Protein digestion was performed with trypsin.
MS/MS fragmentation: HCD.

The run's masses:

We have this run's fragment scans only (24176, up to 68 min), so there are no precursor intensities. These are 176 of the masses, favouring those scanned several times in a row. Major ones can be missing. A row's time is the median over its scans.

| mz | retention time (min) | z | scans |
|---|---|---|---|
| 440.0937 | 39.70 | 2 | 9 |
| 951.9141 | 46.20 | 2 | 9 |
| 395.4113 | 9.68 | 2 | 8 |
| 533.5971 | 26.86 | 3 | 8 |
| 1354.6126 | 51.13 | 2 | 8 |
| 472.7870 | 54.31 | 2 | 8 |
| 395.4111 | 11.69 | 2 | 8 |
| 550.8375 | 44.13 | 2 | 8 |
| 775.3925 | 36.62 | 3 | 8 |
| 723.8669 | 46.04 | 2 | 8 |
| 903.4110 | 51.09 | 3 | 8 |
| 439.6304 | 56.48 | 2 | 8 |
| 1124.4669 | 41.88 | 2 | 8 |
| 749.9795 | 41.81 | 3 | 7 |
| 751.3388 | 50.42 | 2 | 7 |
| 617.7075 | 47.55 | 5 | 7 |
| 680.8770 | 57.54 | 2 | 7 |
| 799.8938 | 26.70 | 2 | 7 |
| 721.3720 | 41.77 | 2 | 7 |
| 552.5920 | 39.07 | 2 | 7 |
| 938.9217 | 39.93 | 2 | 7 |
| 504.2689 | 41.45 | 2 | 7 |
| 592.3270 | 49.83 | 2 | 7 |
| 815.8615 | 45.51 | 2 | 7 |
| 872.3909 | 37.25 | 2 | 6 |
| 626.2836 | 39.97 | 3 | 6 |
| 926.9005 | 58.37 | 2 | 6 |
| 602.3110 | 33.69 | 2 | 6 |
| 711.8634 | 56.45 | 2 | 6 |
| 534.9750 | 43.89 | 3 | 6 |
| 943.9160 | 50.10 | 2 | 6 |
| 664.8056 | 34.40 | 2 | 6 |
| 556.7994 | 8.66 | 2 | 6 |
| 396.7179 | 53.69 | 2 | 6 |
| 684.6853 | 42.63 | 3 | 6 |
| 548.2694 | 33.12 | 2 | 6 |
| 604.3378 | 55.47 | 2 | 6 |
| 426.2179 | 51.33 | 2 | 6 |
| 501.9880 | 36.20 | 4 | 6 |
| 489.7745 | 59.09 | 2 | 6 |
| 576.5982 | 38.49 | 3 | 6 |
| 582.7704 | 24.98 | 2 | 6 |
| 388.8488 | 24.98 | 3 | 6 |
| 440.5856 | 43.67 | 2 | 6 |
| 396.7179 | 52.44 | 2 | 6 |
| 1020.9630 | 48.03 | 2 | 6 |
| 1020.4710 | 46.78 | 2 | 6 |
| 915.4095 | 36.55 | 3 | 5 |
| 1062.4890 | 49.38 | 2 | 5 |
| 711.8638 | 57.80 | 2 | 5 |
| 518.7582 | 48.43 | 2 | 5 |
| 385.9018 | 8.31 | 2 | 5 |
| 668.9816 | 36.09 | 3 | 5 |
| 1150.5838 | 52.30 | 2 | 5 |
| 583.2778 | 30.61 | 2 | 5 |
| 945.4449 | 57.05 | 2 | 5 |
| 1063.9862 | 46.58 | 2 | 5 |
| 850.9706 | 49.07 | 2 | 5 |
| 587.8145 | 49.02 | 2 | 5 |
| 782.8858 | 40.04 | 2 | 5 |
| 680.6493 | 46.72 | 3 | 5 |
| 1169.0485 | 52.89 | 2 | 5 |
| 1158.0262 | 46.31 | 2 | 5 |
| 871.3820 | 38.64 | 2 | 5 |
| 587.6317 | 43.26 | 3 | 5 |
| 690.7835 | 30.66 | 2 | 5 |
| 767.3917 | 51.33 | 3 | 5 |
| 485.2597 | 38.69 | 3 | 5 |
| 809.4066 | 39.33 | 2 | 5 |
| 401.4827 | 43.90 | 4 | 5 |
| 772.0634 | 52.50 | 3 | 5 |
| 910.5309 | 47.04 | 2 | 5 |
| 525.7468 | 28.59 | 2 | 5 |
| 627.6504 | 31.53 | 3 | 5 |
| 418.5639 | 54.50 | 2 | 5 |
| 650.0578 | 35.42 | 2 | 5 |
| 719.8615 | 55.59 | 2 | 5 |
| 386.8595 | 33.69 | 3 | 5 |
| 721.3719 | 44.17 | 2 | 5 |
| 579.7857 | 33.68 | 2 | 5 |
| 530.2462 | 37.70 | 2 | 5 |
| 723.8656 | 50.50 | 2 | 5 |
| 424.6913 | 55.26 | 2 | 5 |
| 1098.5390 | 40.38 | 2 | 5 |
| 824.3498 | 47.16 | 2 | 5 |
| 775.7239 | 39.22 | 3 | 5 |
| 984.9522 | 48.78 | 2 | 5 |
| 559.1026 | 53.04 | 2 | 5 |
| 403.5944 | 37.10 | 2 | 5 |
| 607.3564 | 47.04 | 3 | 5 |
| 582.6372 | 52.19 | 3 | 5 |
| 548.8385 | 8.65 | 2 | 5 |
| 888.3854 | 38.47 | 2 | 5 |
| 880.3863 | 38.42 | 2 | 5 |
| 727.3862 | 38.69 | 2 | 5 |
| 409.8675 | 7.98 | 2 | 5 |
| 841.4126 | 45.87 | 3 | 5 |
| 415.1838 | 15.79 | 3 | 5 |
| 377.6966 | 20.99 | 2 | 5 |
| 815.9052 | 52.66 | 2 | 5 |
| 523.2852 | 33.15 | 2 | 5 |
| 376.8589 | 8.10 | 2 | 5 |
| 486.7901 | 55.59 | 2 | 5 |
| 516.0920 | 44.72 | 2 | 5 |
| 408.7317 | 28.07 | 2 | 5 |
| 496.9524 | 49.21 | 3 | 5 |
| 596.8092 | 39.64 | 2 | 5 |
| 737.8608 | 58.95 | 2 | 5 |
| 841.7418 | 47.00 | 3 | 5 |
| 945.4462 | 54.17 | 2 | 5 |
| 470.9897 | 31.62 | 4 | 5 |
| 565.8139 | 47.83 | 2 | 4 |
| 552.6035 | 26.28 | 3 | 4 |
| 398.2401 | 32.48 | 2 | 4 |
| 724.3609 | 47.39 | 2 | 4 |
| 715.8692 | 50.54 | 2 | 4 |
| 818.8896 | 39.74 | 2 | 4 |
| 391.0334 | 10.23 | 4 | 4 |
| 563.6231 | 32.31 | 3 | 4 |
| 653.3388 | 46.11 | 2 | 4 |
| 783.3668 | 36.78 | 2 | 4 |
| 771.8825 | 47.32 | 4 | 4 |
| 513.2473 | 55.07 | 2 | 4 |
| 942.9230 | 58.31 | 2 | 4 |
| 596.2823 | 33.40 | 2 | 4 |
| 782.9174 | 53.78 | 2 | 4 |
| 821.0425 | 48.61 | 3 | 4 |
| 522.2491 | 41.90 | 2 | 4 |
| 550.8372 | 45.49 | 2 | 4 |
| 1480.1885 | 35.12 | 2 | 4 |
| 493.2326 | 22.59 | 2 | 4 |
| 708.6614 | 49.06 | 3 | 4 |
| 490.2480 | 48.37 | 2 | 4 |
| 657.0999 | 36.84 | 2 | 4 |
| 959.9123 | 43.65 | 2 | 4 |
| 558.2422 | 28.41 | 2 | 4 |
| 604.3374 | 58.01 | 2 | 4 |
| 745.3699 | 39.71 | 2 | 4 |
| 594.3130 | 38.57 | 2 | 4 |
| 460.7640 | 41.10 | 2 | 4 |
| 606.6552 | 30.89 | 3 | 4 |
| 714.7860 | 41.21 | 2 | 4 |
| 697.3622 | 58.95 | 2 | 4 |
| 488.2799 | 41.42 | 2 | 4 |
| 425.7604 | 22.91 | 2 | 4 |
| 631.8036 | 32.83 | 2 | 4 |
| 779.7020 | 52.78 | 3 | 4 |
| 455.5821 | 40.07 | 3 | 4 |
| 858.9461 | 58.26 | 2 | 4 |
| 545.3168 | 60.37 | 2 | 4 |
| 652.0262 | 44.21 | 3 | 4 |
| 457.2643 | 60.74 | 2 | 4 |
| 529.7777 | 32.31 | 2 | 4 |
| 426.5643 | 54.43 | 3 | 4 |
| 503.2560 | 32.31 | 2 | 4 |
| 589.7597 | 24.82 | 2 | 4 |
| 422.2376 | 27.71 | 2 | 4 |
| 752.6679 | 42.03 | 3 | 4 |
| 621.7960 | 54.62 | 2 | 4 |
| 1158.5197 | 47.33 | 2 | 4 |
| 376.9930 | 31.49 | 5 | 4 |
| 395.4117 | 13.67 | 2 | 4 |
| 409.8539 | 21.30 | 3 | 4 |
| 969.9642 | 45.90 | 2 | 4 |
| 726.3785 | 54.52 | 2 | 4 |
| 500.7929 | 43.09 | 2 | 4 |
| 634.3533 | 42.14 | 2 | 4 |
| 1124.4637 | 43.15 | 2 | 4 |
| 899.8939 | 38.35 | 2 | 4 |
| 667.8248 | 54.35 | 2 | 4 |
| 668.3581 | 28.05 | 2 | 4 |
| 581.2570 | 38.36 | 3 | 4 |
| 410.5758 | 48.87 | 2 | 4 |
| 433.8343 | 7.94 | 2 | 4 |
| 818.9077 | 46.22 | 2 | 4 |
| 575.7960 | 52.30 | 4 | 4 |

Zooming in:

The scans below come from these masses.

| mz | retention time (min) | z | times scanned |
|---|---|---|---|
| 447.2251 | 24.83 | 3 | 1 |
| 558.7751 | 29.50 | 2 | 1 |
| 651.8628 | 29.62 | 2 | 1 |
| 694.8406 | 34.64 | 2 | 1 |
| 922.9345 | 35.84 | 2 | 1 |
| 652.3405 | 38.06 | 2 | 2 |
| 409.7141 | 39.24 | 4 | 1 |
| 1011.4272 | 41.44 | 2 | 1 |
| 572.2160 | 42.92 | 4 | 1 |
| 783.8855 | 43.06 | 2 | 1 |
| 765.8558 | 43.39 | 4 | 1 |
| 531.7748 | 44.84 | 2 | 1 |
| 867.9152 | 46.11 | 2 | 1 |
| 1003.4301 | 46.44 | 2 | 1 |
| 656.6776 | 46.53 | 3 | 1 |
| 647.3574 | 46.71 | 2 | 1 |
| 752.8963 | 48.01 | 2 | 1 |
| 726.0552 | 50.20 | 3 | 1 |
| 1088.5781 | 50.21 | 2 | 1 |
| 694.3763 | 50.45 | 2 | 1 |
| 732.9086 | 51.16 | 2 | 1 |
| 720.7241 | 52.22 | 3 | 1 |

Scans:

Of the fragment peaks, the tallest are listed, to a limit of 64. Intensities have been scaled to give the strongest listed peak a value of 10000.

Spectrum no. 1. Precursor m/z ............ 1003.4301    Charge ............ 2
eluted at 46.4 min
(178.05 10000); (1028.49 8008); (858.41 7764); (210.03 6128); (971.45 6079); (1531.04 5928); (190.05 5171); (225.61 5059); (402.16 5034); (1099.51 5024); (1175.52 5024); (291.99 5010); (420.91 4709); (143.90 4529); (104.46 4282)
Matches:
  [+42.0106]-MDLEDNAM[+15.9949]GLTHEQTDK - good
Peak annotations:
m/z 1028.49: y9
m/z 858.41: y7
m/z 402.16: b3
m/z 1175.52: y10

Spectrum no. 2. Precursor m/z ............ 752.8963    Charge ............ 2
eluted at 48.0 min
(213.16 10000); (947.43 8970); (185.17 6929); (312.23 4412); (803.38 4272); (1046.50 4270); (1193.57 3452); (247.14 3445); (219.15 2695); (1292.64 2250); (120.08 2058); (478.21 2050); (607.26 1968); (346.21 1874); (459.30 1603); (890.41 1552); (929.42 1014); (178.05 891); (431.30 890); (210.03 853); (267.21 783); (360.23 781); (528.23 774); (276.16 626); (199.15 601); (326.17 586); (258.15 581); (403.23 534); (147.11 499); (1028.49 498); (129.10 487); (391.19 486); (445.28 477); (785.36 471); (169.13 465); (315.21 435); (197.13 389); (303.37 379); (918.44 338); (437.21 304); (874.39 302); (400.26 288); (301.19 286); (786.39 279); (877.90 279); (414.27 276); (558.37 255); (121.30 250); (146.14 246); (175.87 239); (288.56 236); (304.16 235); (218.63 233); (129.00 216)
Matches:
  IVVFVGSPVESDEK - firm
Peak annotations:
m/z 213.16: b2
m/z 947.43: y9
m/z 185.17: a2
m/z 312.23: b3
m/z 803.38: y7
m/z 1046.50: y10
m/z 1193.57: y11
m/z 247.14: internal VF
m/z 219.15: internal VF-CO
m/z 1292.64: y12
m/z 120.08: Imm-F
m/z 478.21: y4
m/z 607.26: y5
m/z 346.21: internal VVF
m/z 459.30: b4
m/z 890.41: y8
m/z 929.42: y9-H2O
m/z 431.30: a4
m/z 528.23: internal PVESD
m/z 276.16: y2
m/z 199.15: internal VV
m/z 326.17: internal PVE
m/z 258.15: y2-H2O
m/z 403.23: internal VFVG
m/z 147.11: y1
m/z 1028.49: y10-H2O
m/z 129.10: y1-H2O
m/z 391.19: y3
m/z 445.28: internal VVFV
m/z 785.36: y7-H2O
m/z 169.13: internal PV-CO
m/z 197.13: internal PV
m/z 558.37: b5
m/z 304.16: internal FVG

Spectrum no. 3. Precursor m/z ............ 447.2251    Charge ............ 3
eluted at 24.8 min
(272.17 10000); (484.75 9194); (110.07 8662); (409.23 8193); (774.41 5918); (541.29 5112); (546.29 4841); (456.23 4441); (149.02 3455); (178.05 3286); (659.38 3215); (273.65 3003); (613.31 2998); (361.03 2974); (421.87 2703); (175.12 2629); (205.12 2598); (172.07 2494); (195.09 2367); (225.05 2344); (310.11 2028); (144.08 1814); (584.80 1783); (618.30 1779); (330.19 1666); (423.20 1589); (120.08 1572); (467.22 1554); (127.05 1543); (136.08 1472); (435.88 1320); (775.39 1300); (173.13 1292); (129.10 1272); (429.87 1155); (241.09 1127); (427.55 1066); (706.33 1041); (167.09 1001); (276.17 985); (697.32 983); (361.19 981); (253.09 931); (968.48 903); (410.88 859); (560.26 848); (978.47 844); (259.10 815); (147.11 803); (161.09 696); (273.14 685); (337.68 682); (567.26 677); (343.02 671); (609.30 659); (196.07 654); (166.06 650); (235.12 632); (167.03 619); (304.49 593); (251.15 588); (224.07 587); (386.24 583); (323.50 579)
Matches:
  NGSLGHDIHHPR - firm
Peak annotations:
m/z 272.17: y2
m/z 484.75: y8^2
m/z 110.07: Imm-H
m/z 409.23: y3
m/z 774.41: y6
m/z 541.29: y9^2
m/z 546.29: y4
m/z 456.23: y7^2
m/z 659.38: y5
m/z 273.65: y4^2
m/z 613.31: y11^2
m/z 175.12: y1
m/z 205.12: y3^2
m/z 172.07: b2
m/z 195.09: internal GH
m/z 310.11: internal GHD
m/z 144.08: a2
m/z 584.80: y10^2
m/z 330.19: y5^2
m/z 423.20: internal LGHD
m/z 241.09: b3-H2O
m/z 167.09: internal GH-CO
m/z 361.19: y9^3
m/z 253.09: internal HD
m/z 968.48: y8
m/z 259.10: b3
m/z 235.12: internal HP
m/z 251.15: internal IH

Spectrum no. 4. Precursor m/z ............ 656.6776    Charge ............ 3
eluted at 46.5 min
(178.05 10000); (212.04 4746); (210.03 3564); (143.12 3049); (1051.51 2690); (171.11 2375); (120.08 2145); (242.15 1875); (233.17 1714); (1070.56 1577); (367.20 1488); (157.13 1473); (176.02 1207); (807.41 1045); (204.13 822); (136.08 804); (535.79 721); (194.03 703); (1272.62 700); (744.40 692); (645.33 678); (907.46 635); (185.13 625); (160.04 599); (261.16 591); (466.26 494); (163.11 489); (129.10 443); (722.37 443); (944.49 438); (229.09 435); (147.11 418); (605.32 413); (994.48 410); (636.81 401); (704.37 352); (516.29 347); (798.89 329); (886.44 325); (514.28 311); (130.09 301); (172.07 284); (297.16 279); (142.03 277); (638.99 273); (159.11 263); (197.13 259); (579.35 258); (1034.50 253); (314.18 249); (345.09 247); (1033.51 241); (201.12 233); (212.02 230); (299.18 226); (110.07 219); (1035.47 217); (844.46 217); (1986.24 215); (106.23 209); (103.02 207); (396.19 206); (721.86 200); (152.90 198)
Matches:
  GIAIGNGLSDPEHQLVYGK - firm
Peak annotations:
m/z 143.12: a2
m/z 171.11: b2
m/z 242.15: b3
m/z 1070.56: y9
m/z 367.20: y3
m/z 807.41: y15^2
m/z 204.13: y2
m/z 136.08: Imm-Y
m/z 535.79: y9^2
m/z 1272.62: y11
m/z 466.26: y4
m/z 129.10: y1-H2O
m/z 229.09: internal GNG
m/z 147.11: y1
m/z 636.81: y11^2
m/z 704.37: internal PEHQLV
m/z 798.89: y15-NH3^2
m/z 130.09: y1-NH3
m/z 579.35: y5
m/z 110.07: Imm-H
m/z 844.46: y7
m/z 721.86: y13^2

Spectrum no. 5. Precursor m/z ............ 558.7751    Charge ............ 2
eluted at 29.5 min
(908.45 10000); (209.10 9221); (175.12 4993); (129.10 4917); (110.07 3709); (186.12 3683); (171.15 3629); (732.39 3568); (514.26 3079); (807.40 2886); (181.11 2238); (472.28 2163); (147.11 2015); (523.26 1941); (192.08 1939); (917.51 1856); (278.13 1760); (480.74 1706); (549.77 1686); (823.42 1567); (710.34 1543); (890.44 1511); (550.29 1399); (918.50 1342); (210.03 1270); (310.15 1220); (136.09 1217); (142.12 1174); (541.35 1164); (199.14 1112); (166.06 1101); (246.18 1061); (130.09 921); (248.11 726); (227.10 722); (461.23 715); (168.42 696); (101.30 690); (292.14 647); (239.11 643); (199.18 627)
Matches:
  AHTQEFIDR - firm
Peak annotations:
m/z 908.45: y7
m/z 209.10: b2
m/z 175.12: y1
m/z 110.07: Imm-H
m/z 514.26: y8-H2O^2
m/z 807.40: y6
m/z 181.11: a2
m/z 523.26: y8^2
m/z 549.77: prec-H2O^2
m/z 890.44: y7-H2O
m/z 550.29: y4
m/z 310.15: b3
m/z 292.14: b3-H2O
m/z 239.11: internal HT

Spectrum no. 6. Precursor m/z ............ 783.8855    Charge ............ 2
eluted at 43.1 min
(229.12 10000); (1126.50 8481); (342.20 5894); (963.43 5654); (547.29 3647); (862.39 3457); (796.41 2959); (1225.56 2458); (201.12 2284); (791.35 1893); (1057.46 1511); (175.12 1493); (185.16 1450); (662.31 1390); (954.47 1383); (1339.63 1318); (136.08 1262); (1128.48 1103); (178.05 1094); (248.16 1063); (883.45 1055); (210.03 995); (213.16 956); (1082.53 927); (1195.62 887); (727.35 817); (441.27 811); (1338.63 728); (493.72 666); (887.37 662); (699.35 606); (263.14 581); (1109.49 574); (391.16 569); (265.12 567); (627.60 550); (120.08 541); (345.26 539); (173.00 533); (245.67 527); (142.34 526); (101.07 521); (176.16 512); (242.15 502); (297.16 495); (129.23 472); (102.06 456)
Matches:
  VELVYTAEDGSVER - firm
Peak annotations:
m/z 229.12: b2
m/z 1126.50: y10
m/z 342.20: b3
m/z 963.43: y9
m/z 547.29: y5
m/z 862.39: y8
m/z 1225.56: y11
m/z 201.12: a2
m/z 791.35: y7
m/z 175.12: y1
m/z 185.16: internal LV-CO
m/z 662.31: y6
m/z 136.08: Imm-Y
m/z 213.16: internal LV
m/z 441.27: b4
m/z 1338.63: y12
m/z 263.14: internal VY
m/z 1109.49: y10-NH3
m/z 265.12: internal YT
m/z 102.06: Imm-E

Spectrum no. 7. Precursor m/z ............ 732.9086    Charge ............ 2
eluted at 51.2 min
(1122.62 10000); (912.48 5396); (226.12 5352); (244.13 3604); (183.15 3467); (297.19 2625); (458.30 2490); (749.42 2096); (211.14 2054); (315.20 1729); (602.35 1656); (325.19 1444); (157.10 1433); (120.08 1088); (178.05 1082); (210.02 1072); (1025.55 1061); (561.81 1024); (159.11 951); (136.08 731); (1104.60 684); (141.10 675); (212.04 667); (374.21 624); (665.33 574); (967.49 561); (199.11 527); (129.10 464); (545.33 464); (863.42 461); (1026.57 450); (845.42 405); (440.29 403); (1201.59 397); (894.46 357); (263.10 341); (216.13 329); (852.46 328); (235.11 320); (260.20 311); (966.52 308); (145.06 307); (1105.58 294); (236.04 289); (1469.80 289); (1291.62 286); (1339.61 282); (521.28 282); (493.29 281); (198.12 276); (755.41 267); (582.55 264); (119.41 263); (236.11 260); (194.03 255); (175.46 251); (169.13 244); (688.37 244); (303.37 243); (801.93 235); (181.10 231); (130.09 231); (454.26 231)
Matches:
  VGSVPIYFGSPTIK - firm
Peak annotations:
m/z 1122.62: y10
m/z 912.48: y8
m/z 226.12: b3-H2O
m/z 244.13: b3
m/z 183.15: internal PI-CO
m/z 458.30: y4
m/z 749.42: y7
m/z 211.14: internal PI
m/z 602.35: y6
m/z 325.19: b4-H2O
m/z 157.10: b2
m/z 120.08: Imm-F
m/z 561.81: y10^2
m/z 136.08: Imm-Y
m/z 374.21: internal PIY
m/z 665.33: internal PIYFGS
m/z 199.11: internal PT
m/z 129.10: a2
m/z 545.33: y5
m/z 440.29: y4-H2O
m/z 894.46: y8-H2O
m/z 216.13: a3
m/z 260.20: y2
m/z 145.06: internal GS
m/z 181.10: internal PT-H2O
m/z 130.09: y1-NH3

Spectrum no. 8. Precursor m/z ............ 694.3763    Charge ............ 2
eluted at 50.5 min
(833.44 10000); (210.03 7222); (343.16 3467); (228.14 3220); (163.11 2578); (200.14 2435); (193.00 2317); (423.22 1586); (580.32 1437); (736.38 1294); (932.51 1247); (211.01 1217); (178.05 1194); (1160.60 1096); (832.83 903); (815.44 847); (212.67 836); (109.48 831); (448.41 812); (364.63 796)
Matches:
  NLDLVPPVETYK - good
Peak annotations:
m/z 833.44: y7
m/z 343.16: b3
m/z 228.14: b2
m/z 200.14: a2
m/z 423.22: internal PPVE
m/z 736.38: y6
m/z 932.51: y8
m/z 1160.60: y10
m/z 815.44: y7-H2O

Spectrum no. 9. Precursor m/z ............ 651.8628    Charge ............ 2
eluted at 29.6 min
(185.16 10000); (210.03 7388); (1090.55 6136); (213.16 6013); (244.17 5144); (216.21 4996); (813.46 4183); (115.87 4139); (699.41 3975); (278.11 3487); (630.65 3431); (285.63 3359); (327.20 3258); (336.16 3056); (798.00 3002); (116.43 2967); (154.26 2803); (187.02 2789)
Matches:
  VLNYNVNNKPK - firm
Peak annotations:
m/z 185.16: a2
m/z 213.16: b2
m/z 244.17: y2
m/z 813.46: y7
m/z 699.41: y6
m/z 278.11: internal NY
m/z 327.20: b3

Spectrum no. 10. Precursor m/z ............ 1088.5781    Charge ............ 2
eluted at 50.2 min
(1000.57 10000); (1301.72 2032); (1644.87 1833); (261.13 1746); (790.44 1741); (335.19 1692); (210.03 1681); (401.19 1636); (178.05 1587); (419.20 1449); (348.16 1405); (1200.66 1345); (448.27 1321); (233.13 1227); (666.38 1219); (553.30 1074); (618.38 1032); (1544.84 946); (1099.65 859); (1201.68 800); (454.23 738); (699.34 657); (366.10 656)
Matches:
  M[+15.9949]ISAITNQTTVPIGDAVISTK - firm
Peak annotations:
m/z 1000.57: y10
m/z 1301.72: y13
m/z 1644.87: y16
m/z 261.13: b2
m/z 790.44: y8
m/z 335.19: y3
m/z 401.19: b4-H2O
m/z 419.20: b4
m/z 348.16: b3
m/z 448.27: y4
m/z 233.13: a2
m/z 553.30: internal PIGDAV
m/z 618.38: y6
m/z 1099.65: y11

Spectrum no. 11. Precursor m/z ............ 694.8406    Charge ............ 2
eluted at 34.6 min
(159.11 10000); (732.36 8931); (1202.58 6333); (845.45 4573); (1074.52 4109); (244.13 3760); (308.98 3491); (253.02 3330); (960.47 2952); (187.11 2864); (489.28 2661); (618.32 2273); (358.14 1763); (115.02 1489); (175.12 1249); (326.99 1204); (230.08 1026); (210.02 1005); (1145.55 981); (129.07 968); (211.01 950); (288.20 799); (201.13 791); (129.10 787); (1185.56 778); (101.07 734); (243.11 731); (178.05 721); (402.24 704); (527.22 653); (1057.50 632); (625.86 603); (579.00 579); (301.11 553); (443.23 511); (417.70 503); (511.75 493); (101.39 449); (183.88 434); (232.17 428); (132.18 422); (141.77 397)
Matches:
  SVGANDINESNIR - firm
Peak annotations:
m/z 159.11: a2
m/z 732.36: y6
m/z 1202.58: y11
m/z 845.45: y7
m/z 1074.52: y9
m/z 244.13: b3
m/z 960.47: y8
m/z 187.11: b2
m/z 489.28: y4
m/z 618.32: y5
m/z 358.14: internal GAND
m/z 175.12: y1
m/z 230.08: internal ND
m/z 1145.55: y10
m/z 129.07: internal GA
m/z 288.20: y2
m/z 101.07: internal GA-CO
m/z 243.11: internal GAN
m/z 402.24: y3
m/z 1057.50: y9-NH3
m/z 301.11: internal AND

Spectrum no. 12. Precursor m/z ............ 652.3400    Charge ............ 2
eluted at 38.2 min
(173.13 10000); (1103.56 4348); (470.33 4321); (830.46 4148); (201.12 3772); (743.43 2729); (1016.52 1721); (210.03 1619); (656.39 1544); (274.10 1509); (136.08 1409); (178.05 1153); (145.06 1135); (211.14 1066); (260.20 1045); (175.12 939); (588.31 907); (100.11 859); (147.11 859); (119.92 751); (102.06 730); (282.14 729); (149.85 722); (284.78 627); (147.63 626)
Matches:
  SLSGESSGEPLIK - firm
Peak annotations:
m/z 173.13: a2
m/z 1103.56: y11
m/z 470.33: y4
m/z 830.46: y8
m/z 201.12: b2
m/z 743.43: y7
m/z 1016.52: y10
m/z 656.39: y6
m/z 274.10: internal SGE
m/z 145.06: internal SG
m/z 211.14: internal PL
m/z 260.20: y2
m/z 147.11: y1
m/z 102.06: Imm-E

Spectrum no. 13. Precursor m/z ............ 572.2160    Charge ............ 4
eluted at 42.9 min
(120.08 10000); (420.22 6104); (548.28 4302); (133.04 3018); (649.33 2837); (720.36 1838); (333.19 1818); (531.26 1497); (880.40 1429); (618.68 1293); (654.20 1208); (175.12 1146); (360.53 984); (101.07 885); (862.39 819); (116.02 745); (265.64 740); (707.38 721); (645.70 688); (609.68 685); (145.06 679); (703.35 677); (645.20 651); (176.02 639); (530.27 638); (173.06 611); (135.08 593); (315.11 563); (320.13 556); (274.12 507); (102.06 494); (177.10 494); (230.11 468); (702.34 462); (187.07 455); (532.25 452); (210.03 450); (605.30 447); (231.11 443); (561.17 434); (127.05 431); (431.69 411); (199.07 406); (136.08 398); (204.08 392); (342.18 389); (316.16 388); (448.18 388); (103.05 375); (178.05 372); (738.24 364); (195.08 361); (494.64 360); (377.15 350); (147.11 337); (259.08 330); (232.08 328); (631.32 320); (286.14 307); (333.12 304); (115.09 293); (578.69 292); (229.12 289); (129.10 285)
Matches: unassigned

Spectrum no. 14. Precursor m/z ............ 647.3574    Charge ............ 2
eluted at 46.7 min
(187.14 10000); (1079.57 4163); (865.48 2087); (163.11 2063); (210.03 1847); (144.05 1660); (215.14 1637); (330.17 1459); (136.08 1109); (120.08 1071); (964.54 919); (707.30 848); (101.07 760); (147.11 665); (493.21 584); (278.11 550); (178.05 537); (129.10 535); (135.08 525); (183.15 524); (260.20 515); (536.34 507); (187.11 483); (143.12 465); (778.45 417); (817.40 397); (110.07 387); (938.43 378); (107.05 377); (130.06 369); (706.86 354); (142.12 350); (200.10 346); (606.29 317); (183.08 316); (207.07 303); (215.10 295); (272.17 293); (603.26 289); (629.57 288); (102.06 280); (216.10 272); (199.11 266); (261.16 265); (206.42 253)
Matches:
  TIDVSQNYLLK - firm
Peak annotations:
m/z 187.14: a2
m/z 1079.57: y9
m/z 865.48: y7
m/z 215.14: b2
m/z 330.17: b3
m/z 136.08: Imm-Y
m/z 964.54: y8
m/z 101.07: Imm-Q
m/z 147.11: y1
m/z 493.21: internal SQNY
m/z 278.11: internal NY
m/z 129.10: y1-H2O
m/z 260.20: y2
m/z 536.34: y4
m/z 187.11: internal VS
m/z 778.45: y6
m/z 215.10: internal DV
m/z 216.10: internal SQ

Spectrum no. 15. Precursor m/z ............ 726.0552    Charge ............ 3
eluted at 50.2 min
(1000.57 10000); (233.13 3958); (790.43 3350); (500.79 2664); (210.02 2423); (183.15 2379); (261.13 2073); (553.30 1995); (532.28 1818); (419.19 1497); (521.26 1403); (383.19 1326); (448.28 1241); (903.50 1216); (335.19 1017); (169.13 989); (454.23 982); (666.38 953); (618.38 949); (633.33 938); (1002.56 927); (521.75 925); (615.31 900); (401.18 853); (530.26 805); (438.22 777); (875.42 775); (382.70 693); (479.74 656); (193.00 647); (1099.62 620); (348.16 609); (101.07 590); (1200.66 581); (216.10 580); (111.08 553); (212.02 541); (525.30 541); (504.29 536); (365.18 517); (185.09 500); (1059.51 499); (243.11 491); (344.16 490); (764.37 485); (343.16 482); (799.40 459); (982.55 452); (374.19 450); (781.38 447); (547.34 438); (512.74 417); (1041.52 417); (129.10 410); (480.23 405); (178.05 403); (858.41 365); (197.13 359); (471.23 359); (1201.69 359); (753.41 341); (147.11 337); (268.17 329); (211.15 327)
The same neutral mass as scan 10, in a different charge state and at about the same time. Shared peaks include scan 10's b3, b4, y3, y4, y6, y8, y10 and y11.
Matches:
  M[+15.9949]ISAITNQTTVPIGDAVISTK - firm
Peak annotations:
m/z 1000.57: y10
m/z 233.13: a2
m/z 790.43: y8
m/z 500.79: y10^2
m/z 183.15: internal PI-CO
m/z 261.13: b2
m/z 553.30: internal PIGDAV
m/z 532.28: b5
m/z 419.19: b4
m/z 383.19: internal PIGD
m/z 448.28: y4
m/z 903.50: y9
m/z 335.19: y3
m/z 454.23: internal PIGDA
m/z 618.38: y6
m/z 633.33: b6
m/z 615.31: b6-H2O
m/z 401.18: b4-H2O
m/z 875.42: b8
m/z 1099.62: y11
m/z 348.16: b3
m/z 101.07: Imm-Q
m/z 216.10: internal TN
m/z 504.29: a5
m/z 1059.51: b10-H2O
m/z 243.11: internal NQ
m/z 344.16: internal TNQ
m/z 343.16: internal GDAV
m/z 982.55: y10-H2O
m/z 547.34: y5
m/z 129.10: y1-H2O
m/z 858.41: b8-NH3
m/z 197.13: b2-CH4SO
m/z 147.11: y1
m/z 211.15: internal PI

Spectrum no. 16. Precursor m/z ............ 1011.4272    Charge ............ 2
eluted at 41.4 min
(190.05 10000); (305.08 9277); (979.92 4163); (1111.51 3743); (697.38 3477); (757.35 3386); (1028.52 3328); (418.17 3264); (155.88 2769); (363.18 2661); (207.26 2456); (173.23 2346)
Matches:
  [+42.0106]-M[+15.9949]DLEDNAM[+15.9949]GLTHEQTDK - good
Peak annotations:
m/z 190.05: b1
m/z 305.08: b2
m/z 757.35: y6
m/z 418.17: b3
m/z 363.18: y3

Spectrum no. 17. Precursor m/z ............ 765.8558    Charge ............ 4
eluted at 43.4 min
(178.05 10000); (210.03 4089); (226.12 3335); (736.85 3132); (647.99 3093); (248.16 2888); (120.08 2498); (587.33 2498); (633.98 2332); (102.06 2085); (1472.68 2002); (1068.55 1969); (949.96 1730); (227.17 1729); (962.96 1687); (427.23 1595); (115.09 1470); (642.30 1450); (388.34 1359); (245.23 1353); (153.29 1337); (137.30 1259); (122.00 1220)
Matches:
  VDN[+0.9840]SSLTGESEPQSRGAEFTHENPLETK - speculative
  VDNSSLTGESEPQSRGAEFTHEN[+0.9840]PLETK - speculative
  VDNSSLTGESEPQ[+0.9840]SRGAEFTHENPLETK - speculative
Peak annotations, assuming the first:
m/z 736.85: y13^2
m/z 248.16: y2
m/z 120.08: Imm-F
m/z 587.33: y5
m/z 102.06: Imm-E
m/z 1472.68: y13
m/z 1068.55: y9

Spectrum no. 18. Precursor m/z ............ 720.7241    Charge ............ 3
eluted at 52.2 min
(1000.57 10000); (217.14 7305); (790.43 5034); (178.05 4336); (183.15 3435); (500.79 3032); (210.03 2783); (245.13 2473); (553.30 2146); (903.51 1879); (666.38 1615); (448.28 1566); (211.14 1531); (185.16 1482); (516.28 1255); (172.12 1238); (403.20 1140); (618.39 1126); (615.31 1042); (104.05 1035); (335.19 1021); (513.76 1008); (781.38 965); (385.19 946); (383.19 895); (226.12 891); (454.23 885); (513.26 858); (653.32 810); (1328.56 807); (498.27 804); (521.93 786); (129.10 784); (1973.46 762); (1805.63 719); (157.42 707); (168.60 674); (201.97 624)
Relative to scan 10, the neutral mass is about 15.99 Da lighter. Recurring here: scan 10's y3, y4, y6, y8 and y10. Moved by the same mass: scan 10's b2 to 245.13, b4 to 403.20.
Matches:
  MISAITNQTTVPIGDAVISTK - good
Peak annotations:
m/z 1000.57: y10
m/z 217.14: a2
m/z 790.43: y8
m/z 183.15: internal PI-CO
m/z 500.79: y10^2
m/z 245.13: b2
m/z 553.30: internal PIGDAV
m/z 903.51: y9
m/z 448.28: y4
m/z 211.14: internal PI
m/z 516.28: b5
m/z 403.20: b4
m/z 618.39: y6
m/z 104.05: Imm-M
m/z 335.19: y3
m/z 385.19: b4-H2O
m/z 383.19: internal PIGD
m/z 454.23: internal PIGDA
m/z 498.27: b5-H2O
m/z 129.10: y1-H2O

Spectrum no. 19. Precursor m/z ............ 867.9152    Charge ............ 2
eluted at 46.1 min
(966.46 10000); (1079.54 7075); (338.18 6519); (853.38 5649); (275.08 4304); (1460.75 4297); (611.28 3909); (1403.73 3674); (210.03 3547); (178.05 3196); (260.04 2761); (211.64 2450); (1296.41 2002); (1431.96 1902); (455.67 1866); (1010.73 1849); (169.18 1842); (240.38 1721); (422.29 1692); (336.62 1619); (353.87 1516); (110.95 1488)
Matches:
  NC[+57.0215]GPNLLLNQTGDYR - firm
Peak annotations:
m/z 966.46: y8
m/z 1079.54: y9
m/z 338.18: y2
m/z 853.38: y7
m/z 275.08: b2
m/z 1460.75: y13
m/z 611.28: y5
m/z 1403.73: y12

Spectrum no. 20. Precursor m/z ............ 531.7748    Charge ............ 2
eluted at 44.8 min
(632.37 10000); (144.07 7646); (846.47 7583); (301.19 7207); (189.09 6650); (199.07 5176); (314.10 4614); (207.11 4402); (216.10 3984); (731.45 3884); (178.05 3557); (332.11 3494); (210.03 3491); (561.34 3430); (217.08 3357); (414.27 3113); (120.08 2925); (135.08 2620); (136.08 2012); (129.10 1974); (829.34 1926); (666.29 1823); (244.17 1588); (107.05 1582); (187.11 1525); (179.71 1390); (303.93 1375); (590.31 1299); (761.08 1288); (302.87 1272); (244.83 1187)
Matches:
  DTDVAFIGPK - firm
Peak annotations:
m/z 632.37: y6
m/z 846.47: y8
m/z 301.19: y3
m/z 189.09: a2
m/z 199.07: b2-H2O
m/z 314.10: b3-H2O
m/z 731.45: y7
m/z 332.11: b3
m/z 561.34: y5
m/z 217.08: b2
m/z 414.27: y4
m/z 120.08: Imm-F
m/z 129.10: y1-H2O
m/z 244.17: y2

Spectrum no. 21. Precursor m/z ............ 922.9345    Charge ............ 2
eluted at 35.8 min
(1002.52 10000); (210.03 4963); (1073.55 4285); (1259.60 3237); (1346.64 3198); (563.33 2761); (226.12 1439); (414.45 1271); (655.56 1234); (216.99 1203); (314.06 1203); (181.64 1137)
Matches:
  DTGPQSGEAPGSSTSLTPR - speculative
  DTGPQSGEAPGSSTSITPR - speculative
Leucine and isoleucine cannot be told apart here.
Peak annotations, assuming the first:
m/z 1002.52: y10
m/z 1073.55: y11
m/z 1259.60: y13
m/z 1346.64: y14
m/z 226.12: internal PQ

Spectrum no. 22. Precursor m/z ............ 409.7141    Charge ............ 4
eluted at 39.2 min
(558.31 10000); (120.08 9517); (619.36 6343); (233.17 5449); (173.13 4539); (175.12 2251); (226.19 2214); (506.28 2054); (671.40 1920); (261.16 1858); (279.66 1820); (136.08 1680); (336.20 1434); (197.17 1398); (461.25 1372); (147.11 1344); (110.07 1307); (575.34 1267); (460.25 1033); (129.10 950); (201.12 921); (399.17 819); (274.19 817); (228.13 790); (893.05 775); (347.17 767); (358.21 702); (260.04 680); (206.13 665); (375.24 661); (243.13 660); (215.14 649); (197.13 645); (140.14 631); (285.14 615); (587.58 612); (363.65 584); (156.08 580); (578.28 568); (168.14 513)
Matches: unassigned

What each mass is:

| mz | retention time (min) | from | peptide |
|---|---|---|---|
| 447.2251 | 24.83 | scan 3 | NGSLGHDIHHPR |
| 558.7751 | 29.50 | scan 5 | AHTQEFIDR |
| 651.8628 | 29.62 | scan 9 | VLNYNVNNKPK |
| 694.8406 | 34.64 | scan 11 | SVGANDINESNIR |
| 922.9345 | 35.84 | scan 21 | DTGPQSGEAPGSSTSLTPR (only a guess) |
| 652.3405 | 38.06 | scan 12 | SLSGESSGEPLIK |
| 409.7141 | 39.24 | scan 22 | not assigned |
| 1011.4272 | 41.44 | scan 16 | [+42.0106]-M[+15.9949]DLEDNAM[+15.9949]GLTHEQTDK |
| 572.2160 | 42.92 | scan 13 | not assigned |
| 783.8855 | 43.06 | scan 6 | VELVYTAEDGSVER |
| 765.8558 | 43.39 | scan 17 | VDN[+0.9840]SSLTGESEPQSRGAEFTHENPLETK (only a guess) |
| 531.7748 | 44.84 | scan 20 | DTDVAFIGPK |
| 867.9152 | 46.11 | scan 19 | NC[+57.0215]GPNLLLNQTGDYR |
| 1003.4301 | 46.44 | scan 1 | [+42.0106]-MDLEDNAM[+15.9949]GLTHEQTDK |
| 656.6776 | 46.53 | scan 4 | GIAIGNGLSDPEHQLVYGK |
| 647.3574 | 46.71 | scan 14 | TIDVSQNYLLK |
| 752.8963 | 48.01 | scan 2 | IVVFVGSPVESDEK |
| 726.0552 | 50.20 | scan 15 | M[+15.9949]ISAITNQTTVPIGDAVISTK |
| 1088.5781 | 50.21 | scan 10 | M[+15.9949]ISAITNQTTVPIGDAVISTK |
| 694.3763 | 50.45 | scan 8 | NLDLVPPVETYK |
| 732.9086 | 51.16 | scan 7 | VGSVPIYFGSPTIK |
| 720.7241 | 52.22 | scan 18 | MISAITNQTTVPIGDAVISTK |